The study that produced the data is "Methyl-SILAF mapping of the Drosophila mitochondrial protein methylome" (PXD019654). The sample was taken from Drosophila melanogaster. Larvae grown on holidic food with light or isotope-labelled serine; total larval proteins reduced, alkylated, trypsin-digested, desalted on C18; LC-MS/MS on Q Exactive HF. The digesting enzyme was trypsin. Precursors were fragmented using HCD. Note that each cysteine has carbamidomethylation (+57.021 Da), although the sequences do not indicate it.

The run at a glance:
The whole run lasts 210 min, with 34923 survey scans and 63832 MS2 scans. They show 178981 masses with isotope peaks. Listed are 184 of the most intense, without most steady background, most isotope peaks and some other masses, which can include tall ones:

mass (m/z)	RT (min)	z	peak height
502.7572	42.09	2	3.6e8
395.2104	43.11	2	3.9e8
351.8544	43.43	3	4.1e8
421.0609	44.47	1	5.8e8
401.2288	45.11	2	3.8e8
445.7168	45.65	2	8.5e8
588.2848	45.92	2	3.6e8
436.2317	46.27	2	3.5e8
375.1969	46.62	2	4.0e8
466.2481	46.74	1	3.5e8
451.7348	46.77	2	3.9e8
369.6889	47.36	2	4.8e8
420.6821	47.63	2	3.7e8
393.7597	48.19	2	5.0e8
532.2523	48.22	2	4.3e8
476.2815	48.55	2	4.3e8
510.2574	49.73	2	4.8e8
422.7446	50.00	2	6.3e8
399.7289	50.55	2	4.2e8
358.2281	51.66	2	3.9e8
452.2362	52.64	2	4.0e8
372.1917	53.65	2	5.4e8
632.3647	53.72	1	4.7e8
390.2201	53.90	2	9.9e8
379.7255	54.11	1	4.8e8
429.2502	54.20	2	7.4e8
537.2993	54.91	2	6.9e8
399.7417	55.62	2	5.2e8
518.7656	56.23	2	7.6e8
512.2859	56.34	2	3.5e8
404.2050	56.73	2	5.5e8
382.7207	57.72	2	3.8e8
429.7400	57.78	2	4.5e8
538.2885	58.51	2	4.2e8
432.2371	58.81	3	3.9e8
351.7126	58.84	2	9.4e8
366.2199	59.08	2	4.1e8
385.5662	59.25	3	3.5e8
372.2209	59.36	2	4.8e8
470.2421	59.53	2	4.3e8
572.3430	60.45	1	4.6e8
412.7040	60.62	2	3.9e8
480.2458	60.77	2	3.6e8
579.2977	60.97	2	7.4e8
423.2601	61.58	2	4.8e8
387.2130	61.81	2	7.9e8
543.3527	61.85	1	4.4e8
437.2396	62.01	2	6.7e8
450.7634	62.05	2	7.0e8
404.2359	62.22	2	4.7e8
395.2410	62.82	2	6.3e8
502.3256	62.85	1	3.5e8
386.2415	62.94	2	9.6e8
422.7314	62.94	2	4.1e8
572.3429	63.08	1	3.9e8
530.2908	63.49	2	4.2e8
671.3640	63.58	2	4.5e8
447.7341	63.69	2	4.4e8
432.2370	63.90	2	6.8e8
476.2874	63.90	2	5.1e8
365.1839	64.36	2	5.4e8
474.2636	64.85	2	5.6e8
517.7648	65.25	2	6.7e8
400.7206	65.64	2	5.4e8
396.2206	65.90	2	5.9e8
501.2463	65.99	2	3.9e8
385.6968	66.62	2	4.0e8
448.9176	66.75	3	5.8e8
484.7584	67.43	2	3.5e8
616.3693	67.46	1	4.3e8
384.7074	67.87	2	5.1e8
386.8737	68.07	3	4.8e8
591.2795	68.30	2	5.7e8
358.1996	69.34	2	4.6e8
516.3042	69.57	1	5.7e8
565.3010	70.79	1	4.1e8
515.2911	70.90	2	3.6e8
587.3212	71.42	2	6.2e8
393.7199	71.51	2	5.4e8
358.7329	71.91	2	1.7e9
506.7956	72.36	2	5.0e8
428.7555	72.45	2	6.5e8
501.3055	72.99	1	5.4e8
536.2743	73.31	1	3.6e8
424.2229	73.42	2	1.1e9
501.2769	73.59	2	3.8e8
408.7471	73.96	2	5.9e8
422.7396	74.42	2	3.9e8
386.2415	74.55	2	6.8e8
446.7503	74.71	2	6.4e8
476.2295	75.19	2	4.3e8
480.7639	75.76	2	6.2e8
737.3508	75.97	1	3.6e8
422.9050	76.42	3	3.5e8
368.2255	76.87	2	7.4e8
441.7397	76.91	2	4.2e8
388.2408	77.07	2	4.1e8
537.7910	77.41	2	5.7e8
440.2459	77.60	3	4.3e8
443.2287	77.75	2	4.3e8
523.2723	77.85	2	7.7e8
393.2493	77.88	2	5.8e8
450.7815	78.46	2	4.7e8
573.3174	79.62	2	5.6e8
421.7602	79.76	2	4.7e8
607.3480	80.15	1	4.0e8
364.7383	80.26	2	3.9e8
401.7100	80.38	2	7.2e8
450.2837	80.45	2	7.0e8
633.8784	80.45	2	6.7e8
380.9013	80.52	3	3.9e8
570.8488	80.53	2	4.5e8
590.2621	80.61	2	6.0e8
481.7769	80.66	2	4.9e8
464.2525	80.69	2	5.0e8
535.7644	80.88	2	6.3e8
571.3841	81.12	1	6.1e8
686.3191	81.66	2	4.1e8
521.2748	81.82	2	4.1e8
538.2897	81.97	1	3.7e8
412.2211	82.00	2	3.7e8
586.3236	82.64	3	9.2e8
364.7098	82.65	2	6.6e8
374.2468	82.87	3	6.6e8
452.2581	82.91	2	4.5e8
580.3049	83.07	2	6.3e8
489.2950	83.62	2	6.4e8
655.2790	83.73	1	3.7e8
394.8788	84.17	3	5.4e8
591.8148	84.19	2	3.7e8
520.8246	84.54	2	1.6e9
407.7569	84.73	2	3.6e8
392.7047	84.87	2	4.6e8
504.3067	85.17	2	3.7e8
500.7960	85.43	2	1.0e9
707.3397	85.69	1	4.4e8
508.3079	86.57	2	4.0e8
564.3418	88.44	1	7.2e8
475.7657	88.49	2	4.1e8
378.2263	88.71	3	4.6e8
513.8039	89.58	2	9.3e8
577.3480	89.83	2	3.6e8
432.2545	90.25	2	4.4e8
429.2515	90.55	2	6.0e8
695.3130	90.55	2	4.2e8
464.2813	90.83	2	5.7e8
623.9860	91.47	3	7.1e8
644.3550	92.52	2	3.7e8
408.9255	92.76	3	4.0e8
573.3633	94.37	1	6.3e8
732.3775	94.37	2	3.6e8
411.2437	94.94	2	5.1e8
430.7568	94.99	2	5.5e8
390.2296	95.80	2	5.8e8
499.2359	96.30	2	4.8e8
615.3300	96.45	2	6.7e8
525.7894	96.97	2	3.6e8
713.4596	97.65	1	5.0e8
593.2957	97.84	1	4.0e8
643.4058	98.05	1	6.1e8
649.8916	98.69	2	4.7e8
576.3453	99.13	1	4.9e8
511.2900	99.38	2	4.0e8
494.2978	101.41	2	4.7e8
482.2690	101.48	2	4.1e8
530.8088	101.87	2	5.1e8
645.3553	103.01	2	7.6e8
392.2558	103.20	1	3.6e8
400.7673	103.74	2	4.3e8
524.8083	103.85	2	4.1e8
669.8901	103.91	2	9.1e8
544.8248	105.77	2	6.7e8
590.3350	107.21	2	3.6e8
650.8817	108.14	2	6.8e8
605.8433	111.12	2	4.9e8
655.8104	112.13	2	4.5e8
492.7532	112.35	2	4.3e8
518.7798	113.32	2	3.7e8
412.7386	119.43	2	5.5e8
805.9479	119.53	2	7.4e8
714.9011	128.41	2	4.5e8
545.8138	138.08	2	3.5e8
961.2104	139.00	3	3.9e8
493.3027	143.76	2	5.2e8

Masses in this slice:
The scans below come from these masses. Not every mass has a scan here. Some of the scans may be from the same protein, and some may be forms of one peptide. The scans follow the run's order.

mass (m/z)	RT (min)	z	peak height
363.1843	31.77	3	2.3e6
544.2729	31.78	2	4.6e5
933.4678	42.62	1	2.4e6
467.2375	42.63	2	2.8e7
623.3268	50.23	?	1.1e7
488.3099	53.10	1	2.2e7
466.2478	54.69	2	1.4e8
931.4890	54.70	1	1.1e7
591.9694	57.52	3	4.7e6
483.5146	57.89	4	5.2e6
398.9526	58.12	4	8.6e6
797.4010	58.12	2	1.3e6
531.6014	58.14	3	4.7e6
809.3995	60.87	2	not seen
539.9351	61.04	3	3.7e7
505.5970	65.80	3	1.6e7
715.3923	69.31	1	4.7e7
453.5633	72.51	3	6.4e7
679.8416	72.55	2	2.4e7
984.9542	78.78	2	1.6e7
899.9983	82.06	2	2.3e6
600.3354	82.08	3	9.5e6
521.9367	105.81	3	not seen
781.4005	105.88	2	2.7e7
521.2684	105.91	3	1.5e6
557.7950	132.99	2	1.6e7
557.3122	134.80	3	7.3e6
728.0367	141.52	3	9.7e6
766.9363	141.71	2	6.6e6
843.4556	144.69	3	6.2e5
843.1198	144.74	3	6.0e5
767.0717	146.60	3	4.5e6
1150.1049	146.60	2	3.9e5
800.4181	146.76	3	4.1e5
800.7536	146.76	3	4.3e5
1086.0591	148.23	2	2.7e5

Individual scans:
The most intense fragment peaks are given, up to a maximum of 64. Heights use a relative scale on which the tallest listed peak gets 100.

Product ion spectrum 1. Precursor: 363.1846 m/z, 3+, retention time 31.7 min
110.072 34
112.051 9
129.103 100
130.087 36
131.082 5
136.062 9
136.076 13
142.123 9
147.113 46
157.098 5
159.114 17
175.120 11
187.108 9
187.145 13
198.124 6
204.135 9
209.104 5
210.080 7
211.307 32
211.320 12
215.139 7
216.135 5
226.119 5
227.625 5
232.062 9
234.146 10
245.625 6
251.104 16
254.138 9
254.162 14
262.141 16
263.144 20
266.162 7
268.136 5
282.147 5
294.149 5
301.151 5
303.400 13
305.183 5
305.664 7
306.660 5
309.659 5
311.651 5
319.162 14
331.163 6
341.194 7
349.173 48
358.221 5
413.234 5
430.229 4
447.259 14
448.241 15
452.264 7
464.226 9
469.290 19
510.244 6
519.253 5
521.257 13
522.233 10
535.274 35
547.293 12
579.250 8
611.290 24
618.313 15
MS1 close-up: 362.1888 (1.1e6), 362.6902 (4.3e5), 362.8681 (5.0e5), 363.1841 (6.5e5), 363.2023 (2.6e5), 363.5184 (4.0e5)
Annotation:
y1: 147.113
y2: 262.141
y3: 349.173
y4: 448.241
y5: 535.274
b2: 266.162
y1-18: 129.103
y1-17: 130.087
y3-18: 331.163
y4-18: 430.229
b4-18: 464.226
b6-18^2: 311.651
Imm-H: 110.072
Peptide: HKDTASVSDK - 99%
Protein: MICOS complex subunit Mic60 (Mitofilin, P91928)

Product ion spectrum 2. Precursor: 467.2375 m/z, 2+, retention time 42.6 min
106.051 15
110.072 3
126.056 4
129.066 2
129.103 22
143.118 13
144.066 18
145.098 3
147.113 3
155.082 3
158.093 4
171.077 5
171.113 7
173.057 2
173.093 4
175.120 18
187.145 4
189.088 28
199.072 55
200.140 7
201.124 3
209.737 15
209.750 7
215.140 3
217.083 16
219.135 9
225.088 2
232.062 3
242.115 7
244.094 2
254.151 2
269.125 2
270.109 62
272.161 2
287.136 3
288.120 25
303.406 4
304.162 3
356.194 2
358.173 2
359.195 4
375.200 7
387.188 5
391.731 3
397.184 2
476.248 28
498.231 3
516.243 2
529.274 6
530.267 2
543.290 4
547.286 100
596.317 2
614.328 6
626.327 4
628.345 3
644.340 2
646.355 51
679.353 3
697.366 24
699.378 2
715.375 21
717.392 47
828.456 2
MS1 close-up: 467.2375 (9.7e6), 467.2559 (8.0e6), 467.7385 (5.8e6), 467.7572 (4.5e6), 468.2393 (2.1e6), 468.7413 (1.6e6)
Annotation:
y1: 175.120
y2: 304.162
y3: 375.200
y4: 476.248
y5: 547.286
y6: 646.355
y7: 717.392
b2: 217.083
b3: 288.120
b4: 387.188
y1-17: 158.093
y2-17: 287.136
y3-17: 358.173
y5-18: 529.274
y6-18: 628.345
y7-18: 699.378
b2-18: 199.072
b3-18: 270.109
a2: 189.088
a4: 359.195
internal AV-28: 143.118
internal TA-28: 145.098
internal TA-18: 155.082
internal AV: 171.113
internal TA: 173.093
internal TAV-18: 254.151
internal TAV: 272.161
Peptide: DTAVATAER - 99%
Protein: MICOS complex subunit Mic60 (Mitofilin, P91928)

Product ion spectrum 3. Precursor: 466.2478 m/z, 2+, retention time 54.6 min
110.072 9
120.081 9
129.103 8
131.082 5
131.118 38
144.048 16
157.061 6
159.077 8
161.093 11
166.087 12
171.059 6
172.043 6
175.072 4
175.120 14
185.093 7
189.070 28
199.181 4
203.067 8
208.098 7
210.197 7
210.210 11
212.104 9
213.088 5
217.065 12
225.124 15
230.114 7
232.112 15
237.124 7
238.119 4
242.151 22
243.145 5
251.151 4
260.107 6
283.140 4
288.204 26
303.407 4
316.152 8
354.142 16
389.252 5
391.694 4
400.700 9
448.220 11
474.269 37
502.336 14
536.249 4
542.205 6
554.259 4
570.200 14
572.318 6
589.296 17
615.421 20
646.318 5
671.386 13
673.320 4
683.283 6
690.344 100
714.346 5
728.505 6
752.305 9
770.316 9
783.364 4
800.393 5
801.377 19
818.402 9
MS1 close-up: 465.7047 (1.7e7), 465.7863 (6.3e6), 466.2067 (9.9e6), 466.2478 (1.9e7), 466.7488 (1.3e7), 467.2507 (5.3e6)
Annotation:
y1: 175.120
y2: 288.204
y4: 474.269
y5: 589.296
y6: 690.344
y7: 818.402
b2: 242.151
y6-17: 673.320
y7-18: 800.393
y7-17: 801.377
y7-18^2: 400.700
b2-17: 225.124
Peptide: LQTDGELR - 99%
Protein: MICOS complex subunit Mic60 (Mitofilin, P91928)

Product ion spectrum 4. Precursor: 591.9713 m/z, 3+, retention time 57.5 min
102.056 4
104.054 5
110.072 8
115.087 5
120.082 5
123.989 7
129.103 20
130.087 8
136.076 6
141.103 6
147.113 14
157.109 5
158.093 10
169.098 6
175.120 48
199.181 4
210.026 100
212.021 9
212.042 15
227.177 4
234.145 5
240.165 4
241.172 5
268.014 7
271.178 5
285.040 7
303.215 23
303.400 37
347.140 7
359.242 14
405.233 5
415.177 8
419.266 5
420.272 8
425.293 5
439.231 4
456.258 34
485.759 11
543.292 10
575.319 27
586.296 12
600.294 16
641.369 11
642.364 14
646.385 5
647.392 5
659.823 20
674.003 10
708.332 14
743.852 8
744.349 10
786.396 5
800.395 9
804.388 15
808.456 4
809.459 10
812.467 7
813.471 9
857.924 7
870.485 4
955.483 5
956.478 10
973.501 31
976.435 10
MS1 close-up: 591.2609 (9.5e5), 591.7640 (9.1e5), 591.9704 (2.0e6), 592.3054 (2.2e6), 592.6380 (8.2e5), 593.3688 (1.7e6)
Annotation:
y1: 175.120
y3: 359.242
y5: 575.319
y7: 804.388
y9: 976.435
y12^2: 659.823
b4: 456.258
b5: 543.292
b6: 642.364
b9^2: 485.759
b11^2: 600.294
b13^2: 708.332
b14^2: 743.852
b15^2: 800.395
y1-18: 157.109
y1-17: 158.093
y2-17: 271.178
b4-17: 439.231
precursor-17^3: 586.296
Imm-E: 102.056
b14^2 iso1: 744.349
Peptide: RAIDSVRGDNDSEALR - 99%
Protein: MICOS complex subunit Mic60 (Mitofilin, P91928)

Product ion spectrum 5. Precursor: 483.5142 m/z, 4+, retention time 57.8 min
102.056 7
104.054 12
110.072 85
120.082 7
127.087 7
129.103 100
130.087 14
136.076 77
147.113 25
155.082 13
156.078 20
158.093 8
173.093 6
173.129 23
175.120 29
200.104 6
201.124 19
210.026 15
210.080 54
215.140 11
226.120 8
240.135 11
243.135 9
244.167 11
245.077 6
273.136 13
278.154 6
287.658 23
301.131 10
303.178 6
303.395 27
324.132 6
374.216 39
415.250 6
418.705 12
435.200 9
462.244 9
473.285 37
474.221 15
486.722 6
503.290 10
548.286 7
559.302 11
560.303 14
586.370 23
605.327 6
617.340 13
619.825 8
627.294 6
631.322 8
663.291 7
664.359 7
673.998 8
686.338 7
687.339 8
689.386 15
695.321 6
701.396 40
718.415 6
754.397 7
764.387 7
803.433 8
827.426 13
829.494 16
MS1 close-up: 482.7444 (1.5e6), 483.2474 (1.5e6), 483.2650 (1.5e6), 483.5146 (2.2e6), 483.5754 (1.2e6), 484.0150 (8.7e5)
Annotation:
y1: 175.120
y2: 303.178
y3: 374.216
y4: 473.285
y5: 586.370
y6: 701.396
y7: 829.494
y7^2: 415.250
y1-17: 158.093
b2-17: 240.135
internal HAD: 324.132
Imm-E: 102.056
Imm-H: 110.072
Peptide: KQAEAHADHIKDIVAQR via the M+1 peak - 90%
Protein: MICOS complex subunit Mic60 (Mitofilin, P91928)

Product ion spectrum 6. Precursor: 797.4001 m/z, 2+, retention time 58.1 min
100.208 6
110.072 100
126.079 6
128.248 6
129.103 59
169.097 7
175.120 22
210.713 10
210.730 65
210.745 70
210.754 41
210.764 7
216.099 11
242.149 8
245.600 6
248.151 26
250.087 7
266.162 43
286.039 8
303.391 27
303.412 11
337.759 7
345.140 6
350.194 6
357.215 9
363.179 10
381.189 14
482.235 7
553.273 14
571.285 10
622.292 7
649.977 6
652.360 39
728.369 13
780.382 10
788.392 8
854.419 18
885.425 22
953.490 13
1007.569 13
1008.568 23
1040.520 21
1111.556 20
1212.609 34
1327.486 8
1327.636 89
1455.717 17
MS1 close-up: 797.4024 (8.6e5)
Annotation:
y1: 175.120
y4: 652.360
y6: 854.419
y7: 953.490
y8: 1040.520
y9: 1111.556
y10: 1212.609
y11: 1327.636
y12: 1455.717
y12^2: 728.369
b2: 266.162
b3: 381.189
b4: 482.235
b5: 553.273
b2-18: 248.151
b3-18: 363.179
b6-18: 622.292
precursor-17^2: 788.392
Imm-H: 110.072
Peptide: HKDTASVSDKYWR via the M+1 peak - 99%
Protein: MICOS complex subunit Mic60 (Mitofilin, P91928)

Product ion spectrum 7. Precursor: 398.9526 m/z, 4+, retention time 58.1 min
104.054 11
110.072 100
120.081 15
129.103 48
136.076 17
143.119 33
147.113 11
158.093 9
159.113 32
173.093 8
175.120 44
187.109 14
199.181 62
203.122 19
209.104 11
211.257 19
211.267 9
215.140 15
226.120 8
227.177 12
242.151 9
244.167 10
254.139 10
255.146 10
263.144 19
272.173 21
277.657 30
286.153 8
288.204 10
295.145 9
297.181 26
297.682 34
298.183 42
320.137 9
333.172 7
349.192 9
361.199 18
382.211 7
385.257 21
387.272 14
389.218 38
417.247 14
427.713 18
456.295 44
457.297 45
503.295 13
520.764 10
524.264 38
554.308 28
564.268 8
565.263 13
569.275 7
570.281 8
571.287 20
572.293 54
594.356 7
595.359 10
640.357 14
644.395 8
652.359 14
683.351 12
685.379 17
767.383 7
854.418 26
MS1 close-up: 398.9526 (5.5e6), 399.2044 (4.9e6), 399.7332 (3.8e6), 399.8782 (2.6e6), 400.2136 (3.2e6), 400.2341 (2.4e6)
Compared with scan 1, the neutral mass is about 505.25 Da heavier. Shifted by that mass: that scan's y1 to 652.359 (y4 here), y2 to 767.383 (y5 here), y3 to 854.418 (y6 here).
Annotation:
y1: 175.120
y2: 361.199
y3: 524.264
y4: 652.359
y5: 767.383
y6: 854.418
y6^2: 427.713
y8^2: 520.764
y1-17: 158.093
Imm-H: 110.072
Imm-Y: 136.076
Peptide: HKDTASVSDKYWR - 98%
Protein: MICOS complex subunit Mic60 (Mitofilin, P91928)

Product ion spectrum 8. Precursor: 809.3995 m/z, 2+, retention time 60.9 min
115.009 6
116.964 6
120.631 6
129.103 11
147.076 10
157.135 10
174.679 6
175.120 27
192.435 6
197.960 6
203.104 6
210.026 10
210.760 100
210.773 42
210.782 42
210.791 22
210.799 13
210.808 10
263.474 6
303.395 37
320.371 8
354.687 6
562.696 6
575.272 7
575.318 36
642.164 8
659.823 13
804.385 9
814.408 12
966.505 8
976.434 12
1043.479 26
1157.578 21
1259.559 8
Compared with scan 4, the neutral mass is about 156.11 Da lighter. The peaks in common include that scan's y1, y5, y7, y9 and y12^2.
Annotation:
y1: 175.120
y5: 575.318
y7: 804.385
y9: 976.434
y12^2: 659.823
b8: 814.408
b10: 1043.479
b12: 1259.559
a2: 157.135
Peptide: AIDSVRGDNDSEALR - 90%
Protein: MICOS complex subunit Mic60 (Mitofilin, P91928)

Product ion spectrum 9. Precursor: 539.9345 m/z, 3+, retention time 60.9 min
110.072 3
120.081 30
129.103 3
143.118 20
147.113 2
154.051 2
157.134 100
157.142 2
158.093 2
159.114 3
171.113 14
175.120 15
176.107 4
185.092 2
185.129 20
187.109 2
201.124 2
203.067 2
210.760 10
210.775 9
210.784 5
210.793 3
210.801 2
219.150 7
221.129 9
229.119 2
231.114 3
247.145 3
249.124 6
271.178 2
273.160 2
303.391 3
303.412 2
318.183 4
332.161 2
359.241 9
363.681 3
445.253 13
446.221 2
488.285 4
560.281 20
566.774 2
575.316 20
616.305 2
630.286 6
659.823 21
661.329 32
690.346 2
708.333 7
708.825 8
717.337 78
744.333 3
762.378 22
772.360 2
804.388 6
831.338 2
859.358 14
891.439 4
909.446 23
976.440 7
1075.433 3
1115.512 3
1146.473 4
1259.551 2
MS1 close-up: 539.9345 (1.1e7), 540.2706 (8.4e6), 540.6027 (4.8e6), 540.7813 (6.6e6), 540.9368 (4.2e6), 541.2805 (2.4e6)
Same neutral mass as scan 8, at another charge and at about the same time. Recurring here: that scan's b12, y1, y5, y7, y9 and y12^2.
Annotation:
y1: 175.120
y3: 359.241
y4: 488.285
y5: 575.316
y6: 690.346
y7: 804.388
y9: 976.440
y10^2: 566.774
y11^2: 616.305
y12^2: 659.823
y13^2: 717.337
b2: 185.129
b12: 1259.551
b12^2: 630.286
y1-17: 158.093
y2-17: 271.178
y10-17: 1115.512
y13-18^2: 708.333
y13-17^2: 708.825
a2: 157.134
internal SV-28: 159.114
internal SV: 187.109
internal ID-28: 201.124
internal DS: 203.067
internal ID: 229.119
Peptide: AIDSVRGDNDSEALR - 99%
Protein: MICOS complex subunit Mic60 (Mitofilin, P91928)

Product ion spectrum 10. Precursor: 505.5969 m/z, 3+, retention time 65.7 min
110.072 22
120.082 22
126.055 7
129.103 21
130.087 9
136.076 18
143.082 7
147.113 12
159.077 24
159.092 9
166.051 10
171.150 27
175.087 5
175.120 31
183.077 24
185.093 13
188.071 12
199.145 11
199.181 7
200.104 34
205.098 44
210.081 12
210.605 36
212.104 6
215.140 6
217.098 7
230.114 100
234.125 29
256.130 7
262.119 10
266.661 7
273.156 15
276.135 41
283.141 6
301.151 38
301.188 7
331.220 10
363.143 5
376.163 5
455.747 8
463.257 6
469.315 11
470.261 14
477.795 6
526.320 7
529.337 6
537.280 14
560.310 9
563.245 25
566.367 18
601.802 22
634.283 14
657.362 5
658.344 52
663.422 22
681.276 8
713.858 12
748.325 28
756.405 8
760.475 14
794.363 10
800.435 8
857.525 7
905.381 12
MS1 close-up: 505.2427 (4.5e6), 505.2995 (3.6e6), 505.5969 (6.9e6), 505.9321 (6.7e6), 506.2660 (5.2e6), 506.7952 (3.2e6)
Annotation:
y1: 175.120
y2: 331.220
y7^2: 455.747
y8^2: 537.280
y9^2: 601.802
y10^2: 658.344
b2: 200.104
y6-17: 756.405
y11-17^2: 713.858
b2-17: 183.077
Imm-H: 110.072
Imm-Y: 136.076
Peptide: AQLEYHLEAERR - 99%
Protein: MICOS complex subunit Mic60 (Mitofilin, P91928)

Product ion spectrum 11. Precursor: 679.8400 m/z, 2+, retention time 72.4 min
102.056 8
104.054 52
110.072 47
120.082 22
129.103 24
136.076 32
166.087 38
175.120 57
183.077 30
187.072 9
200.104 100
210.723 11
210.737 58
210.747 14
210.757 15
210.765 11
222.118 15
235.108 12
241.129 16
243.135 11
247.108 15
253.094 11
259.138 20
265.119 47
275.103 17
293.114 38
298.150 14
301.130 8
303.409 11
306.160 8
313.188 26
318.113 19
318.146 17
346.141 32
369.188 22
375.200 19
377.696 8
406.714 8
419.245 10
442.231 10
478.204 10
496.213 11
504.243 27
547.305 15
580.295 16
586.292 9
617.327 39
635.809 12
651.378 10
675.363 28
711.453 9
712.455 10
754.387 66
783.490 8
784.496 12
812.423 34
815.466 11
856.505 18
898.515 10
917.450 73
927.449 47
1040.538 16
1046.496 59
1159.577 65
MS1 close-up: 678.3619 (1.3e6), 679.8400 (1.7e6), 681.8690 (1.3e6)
Compared with scan 10, the neutral mass is about 156.10 Da lighter. Recurring here: that scan's b2 and y1. Shifted by that mass, divided by the ion's charge: that scan's y7^2 to 377.696 (y6^2 here), y10^2 to 580.295 (y9^2 here).
Annotation:
y1: 175.120
y3: 375.200
y4: 504.243
y5: 617.327
y6: 754.387
y6^2: 377.696
y7: 917.450
y8: 1046.496
y9: 1159.577
y9^2: 580.295
b2: 200.104
b3: 313.188
b4: 442.231
y6-17^2: 369.188
y10-17^2: 635.809
b2-17: 183.077
internal LE: 243.135
internal EY-28: 265.119
internal EY-18: 275.103
internal EY: 293.114
internal YH: 301.130
Imm-E: 102.056
Imm-H: 110.072
Imm-Y: 136.076
Peptide: AQLEYHLEAER - 99%
Protein: MICOS complex subunit Mic60 (Mitofilin, P91928)
Another precursor seems to contribute: ADMIDHQQLMR, charge 2, m/z 679.33; its peaks: b2 187.072, y2 306.160, b3 318.113, y3 419.245, y4 547.305, y5 675.363, y6 812.423, y7 927.449, y8 1040.538

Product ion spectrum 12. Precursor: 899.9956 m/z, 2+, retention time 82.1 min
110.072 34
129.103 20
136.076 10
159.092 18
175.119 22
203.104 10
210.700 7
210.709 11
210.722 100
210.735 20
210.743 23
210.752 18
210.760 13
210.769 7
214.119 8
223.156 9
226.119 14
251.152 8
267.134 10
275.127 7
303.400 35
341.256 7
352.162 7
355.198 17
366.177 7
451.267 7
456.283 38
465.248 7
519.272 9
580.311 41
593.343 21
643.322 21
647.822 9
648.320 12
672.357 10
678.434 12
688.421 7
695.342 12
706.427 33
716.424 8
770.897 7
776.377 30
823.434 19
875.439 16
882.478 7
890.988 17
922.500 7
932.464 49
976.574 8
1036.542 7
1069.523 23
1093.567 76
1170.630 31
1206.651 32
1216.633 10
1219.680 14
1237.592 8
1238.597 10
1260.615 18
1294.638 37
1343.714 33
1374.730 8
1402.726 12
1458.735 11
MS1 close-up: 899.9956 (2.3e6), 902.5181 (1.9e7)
Annotation:
y1: 175.119
y3: 451.267
y4: 580.311
y5: 695.342
y6: 823.434
y7: 922.500
y8: 1036.542
y9: 1093.567
y10: 1206.651
y11: 1343.714
y11^2: 672.357
y12: 1458.735
b3: 341.256
b4: 456.283
b5: 593.343
b6: 706.427
b11: 1219.680
y13-17^2: 770.897
b6-18: 688.421
a6: 678.434
precursor-18^2: 890.988
internal NV: 214.119
internal HI-28: 223.156
internal HI: 251.152
internal VDH: 352.162
internal DHI: 366.177
internal LVDH: 465.248
Imm-H: 110.072
Imm-Y: 136.076
Peptide: KLVDHIGNVKDELYR - 99%
Protein: MICOS complex subunit Mic60 (Mitofilin, P91928)

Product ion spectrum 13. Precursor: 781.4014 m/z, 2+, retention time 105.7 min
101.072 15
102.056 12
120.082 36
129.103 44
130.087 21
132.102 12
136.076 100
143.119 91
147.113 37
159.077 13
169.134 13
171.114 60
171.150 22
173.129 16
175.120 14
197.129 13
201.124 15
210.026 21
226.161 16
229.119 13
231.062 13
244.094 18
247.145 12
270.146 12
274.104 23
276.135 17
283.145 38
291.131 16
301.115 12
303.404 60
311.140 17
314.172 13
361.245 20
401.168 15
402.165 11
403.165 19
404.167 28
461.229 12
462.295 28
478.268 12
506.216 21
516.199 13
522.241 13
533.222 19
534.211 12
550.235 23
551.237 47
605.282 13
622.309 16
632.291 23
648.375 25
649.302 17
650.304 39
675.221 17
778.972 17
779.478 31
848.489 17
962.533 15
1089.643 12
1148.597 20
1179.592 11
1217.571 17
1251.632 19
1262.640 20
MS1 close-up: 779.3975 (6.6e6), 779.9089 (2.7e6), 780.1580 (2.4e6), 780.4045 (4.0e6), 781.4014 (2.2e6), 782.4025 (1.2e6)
Annotation:
y1: 147.113
y3: 361.245
y4: 462.295
y5: 648.375
y7: 848.489
y8: 962.533
y10: 1148.597
y11: 1262.640
b2: 171.114
y1-18: 129.103
y1-17: 130.087
a2: 143.119
internal ENG: 301.115
Imm-E: 102.056
Peptide: AVENGENSLWTTLK - 99%
Protein: MICOS complex subunit Mic60 (Mitofilin, P91928)

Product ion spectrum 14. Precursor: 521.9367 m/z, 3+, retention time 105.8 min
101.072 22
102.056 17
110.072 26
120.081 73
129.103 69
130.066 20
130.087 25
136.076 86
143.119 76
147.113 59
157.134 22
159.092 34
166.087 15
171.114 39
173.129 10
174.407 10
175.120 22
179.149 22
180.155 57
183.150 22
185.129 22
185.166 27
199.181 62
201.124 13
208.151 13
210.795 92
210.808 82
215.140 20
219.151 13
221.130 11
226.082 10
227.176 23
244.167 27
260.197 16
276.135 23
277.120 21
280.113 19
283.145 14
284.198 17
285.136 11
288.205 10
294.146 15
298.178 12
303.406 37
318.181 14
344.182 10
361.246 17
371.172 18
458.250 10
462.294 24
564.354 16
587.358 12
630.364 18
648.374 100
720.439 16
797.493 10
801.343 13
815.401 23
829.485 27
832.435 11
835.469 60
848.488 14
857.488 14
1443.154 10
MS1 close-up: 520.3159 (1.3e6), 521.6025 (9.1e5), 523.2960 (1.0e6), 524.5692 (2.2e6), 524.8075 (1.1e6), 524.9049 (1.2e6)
Annotation:
y1: 147.113
y2: 260.197
y3: 361.246
y4: 462.294
y5: 648.374
y7: 848.488
b2: 171.114
b8: 801.343
y1-18: 129.103
y1-17: 130.087
y5-18: 630.364
a2: 143.119
Imm-E: 102.056
Imm-W: 159.092
Peptide: AVENGENSLWTTLK via the M+2 peak - 98%
Protein: MICOS complex subunit Mic60 (Mitofilin, P91928)

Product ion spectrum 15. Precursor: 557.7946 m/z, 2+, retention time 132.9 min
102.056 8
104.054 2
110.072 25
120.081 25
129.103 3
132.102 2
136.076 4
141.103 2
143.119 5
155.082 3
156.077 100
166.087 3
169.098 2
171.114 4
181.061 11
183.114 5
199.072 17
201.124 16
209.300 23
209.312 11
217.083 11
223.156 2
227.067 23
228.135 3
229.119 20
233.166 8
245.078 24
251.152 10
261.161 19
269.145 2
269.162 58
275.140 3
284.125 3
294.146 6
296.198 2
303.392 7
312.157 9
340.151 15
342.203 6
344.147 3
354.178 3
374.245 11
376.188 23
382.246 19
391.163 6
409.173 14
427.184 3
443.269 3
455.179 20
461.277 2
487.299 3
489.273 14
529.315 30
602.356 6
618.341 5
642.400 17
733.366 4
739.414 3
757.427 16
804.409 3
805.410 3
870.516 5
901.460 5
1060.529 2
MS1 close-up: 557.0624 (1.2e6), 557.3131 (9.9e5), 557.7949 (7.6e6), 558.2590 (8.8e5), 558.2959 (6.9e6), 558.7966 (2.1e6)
Annotation:
y1: 156.077
y2: 269.162
y3: 382.246
y4: 529.315
y5: 642.400
y6: 757.427
y7: 870.516
b2: 245.078
y2-18: 251.152
y6-18: 739.414
b2-18: 227.067
b3-18: 340.151
b4-18: 455.179
a1: 102.056
a2: 217.083
internal DL-28: 201.124
internal DL: 229.119
internal LF-28: 233.166
internal LF: 261.161
internal LDL: 342.203
internal DLD: 344.147
internal LFI: 374.245
internal DLF: 376.188
internal LDLF: 489.273
Imm-H: 110.072
Imm-F: 120.081
Peptide: EDLDLFILH - 99%
Protein: MICOS complex subunit Mic60 (Mitofilin, P91928)

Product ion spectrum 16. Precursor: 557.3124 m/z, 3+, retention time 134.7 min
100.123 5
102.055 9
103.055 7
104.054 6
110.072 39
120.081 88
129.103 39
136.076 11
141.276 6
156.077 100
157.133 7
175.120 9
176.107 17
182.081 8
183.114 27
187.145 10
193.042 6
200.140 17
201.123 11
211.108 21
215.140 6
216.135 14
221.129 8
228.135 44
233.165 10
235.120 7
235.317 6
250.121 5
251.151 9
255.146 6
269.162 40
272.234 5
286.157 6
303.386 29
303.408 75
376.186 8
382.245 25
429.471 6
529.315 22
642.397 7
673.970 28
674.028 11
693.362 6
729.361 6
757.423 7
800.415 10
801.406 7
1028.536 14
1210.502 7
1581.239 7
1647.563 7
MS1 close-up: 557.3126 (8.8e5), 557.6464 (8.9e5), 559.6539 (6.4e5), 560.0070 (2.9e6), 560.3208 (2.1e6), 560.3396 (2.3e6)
Relative to scan 15, this peptide measures about 555.34 Da heavier. Shared peaks include scan 15's y1, y2, y3, y4, y5 and y6. Shifted by that mass: that scan's b2 to 800.415 (b7 here).
Annotation:
y1: 156.077
y2: 269.162
y3: 382.245
y4: 529.315
y5: 642.397
y6: 757.423
b2: 228.135
b7: 800.415
b9: 1028.536
y2-18: 251.151
b2-17: 211.108
a2: 200.140
internal LS-18: 183.114
internal LS: 201.123
internal SK: 216.135
internal DLF: 376.186
Imm-E: 102.055
Imm-H: 110.072
Imm-F: 120.081
Peptide: LNLSKEDLDLFILH - 99%
Protein: MICOS complex subunit Mic60 (Mitofilin, P91928)

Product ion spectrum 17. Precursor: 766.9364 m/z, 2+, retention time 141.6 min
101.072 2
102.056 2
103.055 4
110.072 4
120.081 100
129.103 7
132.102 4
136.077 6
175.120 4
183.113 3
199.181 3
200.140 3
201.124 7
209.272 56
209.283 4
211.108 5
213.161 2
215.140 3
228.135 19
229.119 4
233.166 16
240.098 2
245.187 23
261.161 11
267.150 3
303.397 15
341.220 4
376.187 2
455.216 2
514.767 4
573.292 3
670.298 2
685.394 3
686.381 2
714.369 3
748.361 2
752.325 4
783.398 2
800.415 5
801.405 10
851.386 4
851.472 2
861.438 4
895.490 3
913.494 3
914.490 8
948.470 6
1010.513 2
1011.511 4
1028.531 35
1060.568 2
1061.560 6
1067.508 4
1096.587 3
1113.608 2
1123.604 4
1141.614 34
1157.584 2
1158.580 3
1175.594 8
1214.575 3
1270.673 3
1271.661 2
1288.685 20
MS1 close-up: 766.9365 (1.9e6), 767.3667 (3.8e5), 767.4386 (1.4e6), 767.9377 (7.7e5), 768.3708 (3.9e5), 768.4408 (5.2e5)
Relative to scan 16, the neutral mass is about 137.06 Da lighter. The peaks in common include scan 16's b2, b7 and b9. Shifted by that mass: that scan's y2 to 132.102 (y1 here), y3 to 245.187 (y2 here).
Annotation:
y1: 132.102
y2: 245.187
b2: 228.135
b3: 341.220
b6: 685.394
b7: 800.415
b8: 913.494
b9: 1028.531
b9^2: 514.767
b10: 1141.614
b11: 1288.685
b2-17: 211.108
b7-17: 783.398
b8-18: 895.490
b9-18: 1010.513
b9-17: 1011.511
b10-18: 1123.604
b11-18: 1270.673
b11-17: 1271.661
a2: 200.140
internal LS-18: 183.113
internal LS: 201.124
internal DL: 229.119
internal LF-28: 233.166
internal LF: 261.161
internal DLF: 376.187
Imm-E: 102.056
Imm-F: 120.081
Peptide: LNLSKEDLDLFIL - 99%
Protein: MICOS complex subunit Mic60 (Mitofilin, P91928)

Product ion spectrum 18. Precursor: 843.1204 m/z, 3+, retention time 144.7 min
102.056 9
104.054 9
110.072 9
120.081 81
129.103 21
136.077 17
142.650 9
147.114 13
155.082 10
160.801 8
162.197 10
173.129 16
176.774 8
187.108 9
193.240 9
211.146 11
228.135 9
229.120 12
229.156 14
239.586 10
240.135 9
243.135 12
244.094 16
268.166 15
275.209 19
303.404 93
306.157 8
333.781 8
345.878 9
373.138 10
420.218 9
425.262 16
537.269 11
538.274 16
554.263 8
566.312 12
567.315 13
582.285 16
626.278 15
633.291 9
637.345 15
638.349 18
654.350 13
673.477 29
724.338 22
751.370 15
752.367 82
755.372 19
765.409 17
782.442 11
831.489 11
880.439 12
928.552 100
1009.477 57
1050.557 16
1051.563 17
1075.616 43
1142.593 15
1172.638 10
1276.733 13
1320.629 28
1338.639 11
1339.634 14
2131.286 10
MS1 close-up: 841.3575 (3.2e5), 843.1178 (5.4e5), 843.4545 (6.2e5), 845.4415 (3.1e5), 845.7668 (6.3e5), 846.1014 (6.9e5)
Annotation:
y1: 147.114
y2: 275.209
y8: 831.489
y9: 928.552
y10: 1075.616
b6: 765.409
b7: 880.439
b8: 1009.477
b11: 1338.639
y1-18: 129.103
y3-17^2: 187.108
b11-18: 1320.629
internal PGL: 268.166
Imm-E: 102.056
Imm-F: 120.081
Imm-Y: 136.077
b11 iso1: 1339.634
Peptide: ARNYFIDEIESIFPGLSLADKK via the M+1 peak - 90%
Protein: MICOS complex subunit Mic60 (Mitofilin, P91928)

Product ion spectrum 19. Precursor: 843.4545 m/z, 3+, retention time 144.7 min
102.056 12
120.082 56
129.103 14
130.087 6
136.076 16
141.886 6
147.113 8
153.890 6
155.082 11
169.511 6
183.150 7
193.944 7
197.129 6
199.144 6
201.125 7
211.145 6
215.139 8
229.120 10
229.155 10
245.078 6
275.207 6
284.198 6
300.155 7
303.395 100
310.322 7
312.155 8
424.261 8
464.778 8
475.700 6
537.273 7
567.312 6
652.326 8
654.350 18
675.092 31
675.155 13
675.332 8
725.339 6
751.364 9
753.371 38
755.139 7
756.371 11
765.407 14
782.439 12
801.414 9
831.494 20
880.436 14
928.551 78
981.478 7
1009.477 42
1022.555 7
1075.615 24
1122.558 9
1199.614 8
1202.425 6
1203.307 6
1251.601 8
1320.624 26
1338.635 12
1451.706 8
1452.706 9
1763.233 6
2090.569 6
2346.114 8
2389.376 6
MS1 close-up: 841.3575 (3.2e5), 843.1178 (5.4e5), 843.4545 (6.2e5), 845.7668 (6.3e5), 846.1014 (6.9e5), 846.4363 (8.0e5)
Annotation:
y1: 147.113
y2: 275.207
y8: 831.494
y9: 928.551
y9^2: 464.778
y10: 1075.615
b5: 652.326
b6: 765.407
b7: 880.436
b8: 1009.477
b9: 1122.558
b10: 1251.601
b11: 1338.635
b12: 1451.706
y1-18: 129.103
y1-17: 130.087
b11-18: 1320.624
a8: 981.478
internal PG: 155.082
internal SI: 201.125
internal ID: 229.120
internal DE: 245.078
internal LAD: 300.155
Imm-E: 102.056
Imm-F: 120.082
Imm-Y: 136.076
b12 iso1: 1452.706
Peptide: ARNYFIDEIESIFPGLSLADKK via the M+2 peak - 99%
Protein: MICOS complex subunit Mic60 (Mitofilin, P91928)

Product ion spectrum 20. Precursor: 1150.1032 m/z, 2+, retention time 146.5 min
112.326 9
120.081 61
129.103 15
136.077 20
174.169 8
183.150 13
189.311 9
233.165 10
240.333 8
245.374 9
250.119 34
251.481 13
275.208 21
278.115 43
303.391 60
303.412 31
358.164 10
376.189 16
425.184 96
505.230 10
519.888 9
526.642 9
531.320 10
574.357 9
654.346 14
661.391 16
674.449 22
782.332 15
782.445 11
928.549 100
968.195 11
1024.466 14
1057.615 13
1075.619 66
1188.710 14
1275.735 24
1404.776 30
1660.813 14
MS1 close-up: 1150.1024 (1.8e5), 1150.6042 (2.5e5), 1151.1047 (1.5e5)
Annotation:
y2: 275.208
y5: 574.357
y6: 661.391
y9: 928.549
y10: 1075.619
y11: 1188.710
y12: 1275.735
y13: 1404.776
b2: 278.115
b3: 425.184
b6: 782.332
b8: 1024.466
y1-18: 129.103
y10-18: 1057.615
a2: 250.119
internal IDE: 358.164
internal FID: 376.189
internal FIDE: 505.230
Imm-F: 120.081
Imm-Y: 136.077
Peptide: NYFIDEIESIFPGLSLADKK - 99%
Protein: MICOS complex subunit Mic60 (Mitofilin, P91928)

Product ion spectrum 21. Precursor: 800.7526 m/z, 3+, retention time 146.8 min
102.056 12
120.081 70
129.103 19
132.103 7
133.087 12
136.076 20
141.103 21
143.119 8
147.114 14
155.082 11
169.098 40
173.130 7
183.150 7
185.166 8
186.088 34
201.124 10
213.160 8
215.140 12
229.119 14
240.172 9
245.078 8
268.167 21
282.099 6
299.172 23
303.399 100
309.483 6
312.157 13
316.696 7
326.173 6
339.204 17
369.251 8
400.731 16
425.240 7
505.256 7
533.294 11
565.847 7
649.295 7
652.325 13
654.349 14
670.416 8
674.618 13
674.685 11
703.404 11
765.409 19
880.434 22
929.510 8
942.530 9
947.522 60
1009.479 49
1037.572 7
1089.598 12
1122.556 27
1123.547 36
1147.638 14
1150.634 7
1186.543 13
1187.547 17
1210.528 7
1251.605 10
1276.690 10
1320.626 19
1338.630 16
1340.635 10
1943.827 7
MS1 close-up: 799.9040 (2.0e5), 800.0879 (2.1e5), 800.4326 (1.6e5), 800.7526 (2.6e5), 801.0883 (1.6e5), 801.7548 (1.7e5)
Annotation:
y1: 147.114
y5: 533.294
y7: 703.404
y8^2: 400.731
y9: 947.522
y11: 1147.638
y12: 1276.690
b4: 505.256
b5: 652.325
b6: 765.409
b7: 880.434
b8: 1009.479
b9: 1122.556
b10: 1251.605
b11: 1338.630
y1-18: 129.103
y9-18: 929.510
b11-18: 1320.626
internal PGL: 268.167
Imm-E: 102.056
Imm-F: 120.081
Imm-Y: 136.076
Peptide: ARNYFIDEIESIFPGLSLADK via the M+2 peak - 99%
Protein: MICOS complex subunit Mic60 (Mitofilin, P91928)

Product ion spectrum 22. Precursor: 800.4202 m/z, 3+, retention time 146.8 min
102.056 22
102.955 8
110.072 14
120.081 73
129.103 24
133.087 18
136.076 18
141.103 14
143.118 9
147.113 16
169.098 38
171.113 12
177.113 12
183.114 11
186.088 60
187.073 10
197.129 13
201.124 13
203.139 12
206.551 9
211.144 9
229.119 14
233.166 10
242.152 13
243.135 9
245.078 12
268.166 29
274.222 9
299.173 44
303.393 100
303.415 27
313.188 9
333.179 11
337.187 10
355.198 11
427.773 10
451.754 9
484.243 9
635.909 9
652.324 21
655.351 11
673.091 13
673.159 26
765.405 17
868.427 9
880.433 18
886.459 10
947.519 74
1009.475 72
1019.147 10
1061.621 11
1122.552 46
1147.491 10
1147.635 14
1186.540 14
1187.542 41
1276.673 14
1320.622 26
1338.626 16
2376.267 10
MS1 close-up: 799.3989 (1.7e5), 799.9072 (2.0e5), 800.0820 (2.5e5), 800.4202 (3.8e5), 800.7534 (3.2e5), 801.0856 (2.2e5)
Annotation:
y1: 147.113
y3: 333.179
y9: 947.519
y11: 1147.635
y12: 1276.673
b5: 652.324
b6: 765.405
b7: 880.433
b8: 1009.475
b9: 1122.552
b11: 1338.626
y1-18: 129.103
b11-18: 1320.622
b15-17^2: 868.427
internal PGL: 268.166
internal PGLS: 355.198
Imm-E: 102.056
Imm-F: 120.081
Imm-Y: 136.076
Peptide: ARNYFIDEIESIFPGLSLADK via the M+1 peak - 99%
Protein: MICOS complex subunit Mic60 (Mitofilin, P91928)

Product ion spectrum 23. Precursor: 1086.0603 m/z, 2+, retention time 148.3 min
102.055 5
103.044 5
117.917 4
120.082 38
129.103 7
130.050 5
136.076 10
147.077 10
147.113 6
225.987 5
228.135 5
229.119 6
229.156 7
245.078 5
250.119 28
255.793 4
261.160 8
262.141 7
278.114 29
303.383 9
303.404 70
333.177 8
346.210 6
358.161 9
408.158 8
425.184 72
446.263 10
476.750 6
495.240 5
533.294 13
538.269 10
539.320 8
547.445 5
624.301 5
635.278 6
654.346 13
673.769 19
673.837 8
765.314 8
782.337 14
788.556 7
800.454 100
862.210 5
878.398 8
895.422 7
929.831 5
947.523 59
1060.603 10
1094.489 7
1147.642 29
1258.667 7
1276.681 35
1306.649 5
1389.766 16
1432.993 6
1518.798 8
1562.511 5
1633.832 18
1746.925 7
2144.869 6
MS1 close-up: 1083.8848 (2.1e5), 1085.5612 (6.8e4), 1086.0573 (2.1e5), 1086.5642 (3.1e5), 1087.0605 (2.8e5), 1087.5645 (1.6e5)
Against scan 20, this peptide measures about 128.09 Da lighter. Shared peaks include scan 20's b2, b3 and b6. Moved by the same mass: scan 20's y5 to 446.263 (y4 here), y6 to 533.294 (y5 here), y9 to 800.454 (y8 here), y10 to 947.523 (y9 here), y11 to 1060.603 (y10 here).
Annotation:
y1: 147.113
y2: 262.141
y3: 333.177
y4: 446.263
y5: 533.294
y8: 800.454
y9: 947.523
y10: 1060.603
y11: 1147.642
y12: 1276.681
y13: 1389.766
y14: 1518.798
y15: 1633.832
y16: 1746.925
b2: 278.114
b3: 425.184
b4: 538.269
b6: 782.337
b7: 895.422
y1-18: 129.103
y12-18: 1258.667
b3-17: 408.158
b5-18: 635.278
b6-17: 765.314
b7-17: 878.398
a2: 250.119
internal ID: 229.119
internal DE: 245.078
internal FI: 261.160
internal IDE: 358.161
internal PGLSLA: 539.320
Imm-E: 102.055
Imm-F: 120.082
Imm-Y: 136.076
Peptide: NYFIDEIESIFPGLSLADK - 90%
Protein: MICOS complex subunit Mic60 (Mitofilin, P91928)

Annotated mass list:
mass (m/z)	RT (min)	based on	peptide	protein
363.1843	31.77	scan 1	HKDTASVSDK	Mitofilin
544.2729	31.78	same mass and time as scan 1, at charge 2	HKDTASVSDK	Mitofilin
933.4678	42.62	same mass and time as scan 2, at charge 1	DTAVATAER	Mitofilin
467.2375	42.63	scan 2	DTAVATAER	Mitofilin
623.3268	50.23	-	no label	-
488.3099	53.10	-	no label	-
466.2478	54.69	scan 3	LQTDGELR	Mitofilin
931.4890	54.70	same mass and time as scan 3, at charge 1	LQTDGELR	Mitofilin
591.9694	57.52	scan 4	RAIDSVRGDNDSEALR	Mitofilin
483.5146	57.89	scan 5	KQAEAHADHIKDIVAQR via the M+1 peak	Mitofilin
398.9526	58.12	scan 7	HKDTASVSDKYWR	Mitofilin
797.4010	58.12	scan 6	HKDTASVSDKYWR via the M+1 peak	Mitofilin
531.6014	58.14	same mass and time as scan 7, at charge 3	HKDTASVSDKYWR	Mitofilin
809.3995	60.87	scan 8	AIDSVRGDNDSEALR	Mitofilin
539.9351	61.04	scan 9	AIDSVRGDNDSEALR	Mitofilin
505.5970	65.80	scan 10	AQLEYHLEAERR	Mitofilin
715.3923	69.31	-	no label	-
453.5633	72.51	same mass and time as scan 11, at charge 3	AQLEYHLEAER	Mitofilin
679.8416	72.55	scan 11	AQLEYHLEAER	Mitofilin
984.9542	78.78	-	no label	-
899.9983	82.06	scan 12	KLVDHIGNVKDELYR	Mitofilin
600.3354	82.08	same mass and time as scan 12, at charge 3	KLVDHIGNVKDELYR	Mitofilin
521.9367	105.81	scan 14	AVENGENSLWTTLK via the M+2 peak	Mitofilin
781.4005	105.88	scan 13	AVENGENSLWTTLK	Mitofilin
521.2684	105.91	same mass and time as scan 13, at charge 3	AVENGENSLWTTLK	Mitofilin
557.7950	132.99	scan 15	EDLDLFILH	Mitofilin
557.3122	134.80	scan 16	LNLSKEDLDLFILH	Mitofilin
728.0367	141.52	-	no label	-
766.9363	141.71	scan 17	LNLSKEDLDLFIL	Mitofilin
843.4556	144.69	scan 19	ARNYFIDEIESIFPGLSLADKK via the M+2 peak	Mitofilin
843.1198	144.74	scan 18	ARNYFIDEIESIFPGLSLADKK via the M+1 peak	Mitofilin
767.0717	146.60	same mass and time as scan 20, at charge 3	NYFIDEIESIFPGLSLADKK	Mitofilin
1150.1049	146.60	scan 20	NYFIDEIESIFPGLSLADKK	Mitofilin
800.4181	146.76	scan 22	ARNYFIDEIESIFPGLSLADK via the M+1 peak	Mitofilin
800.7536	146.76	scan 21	ARNYFIDEIESIFPGLSLADK via the M+2 peak	Mitofilin
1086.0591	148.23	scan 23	NYFIDEIESIFPGLSLADK	Mitofilin

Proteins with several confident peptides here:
- Scans 1, 2, 3, 4, 5, 6, 7, 8, 9, 10, 11, 12, 13, 14, 15, 16, 17, 18, 19, 20, 21, 22 and 23: 18 peptides of MICOS complex subunit Mic60 (Mitofilin, P91928). These scans cover residues 262-275, 282-290, 327-354, 359-394, 409-416, 419-446 and 473-489 of its 739 residues.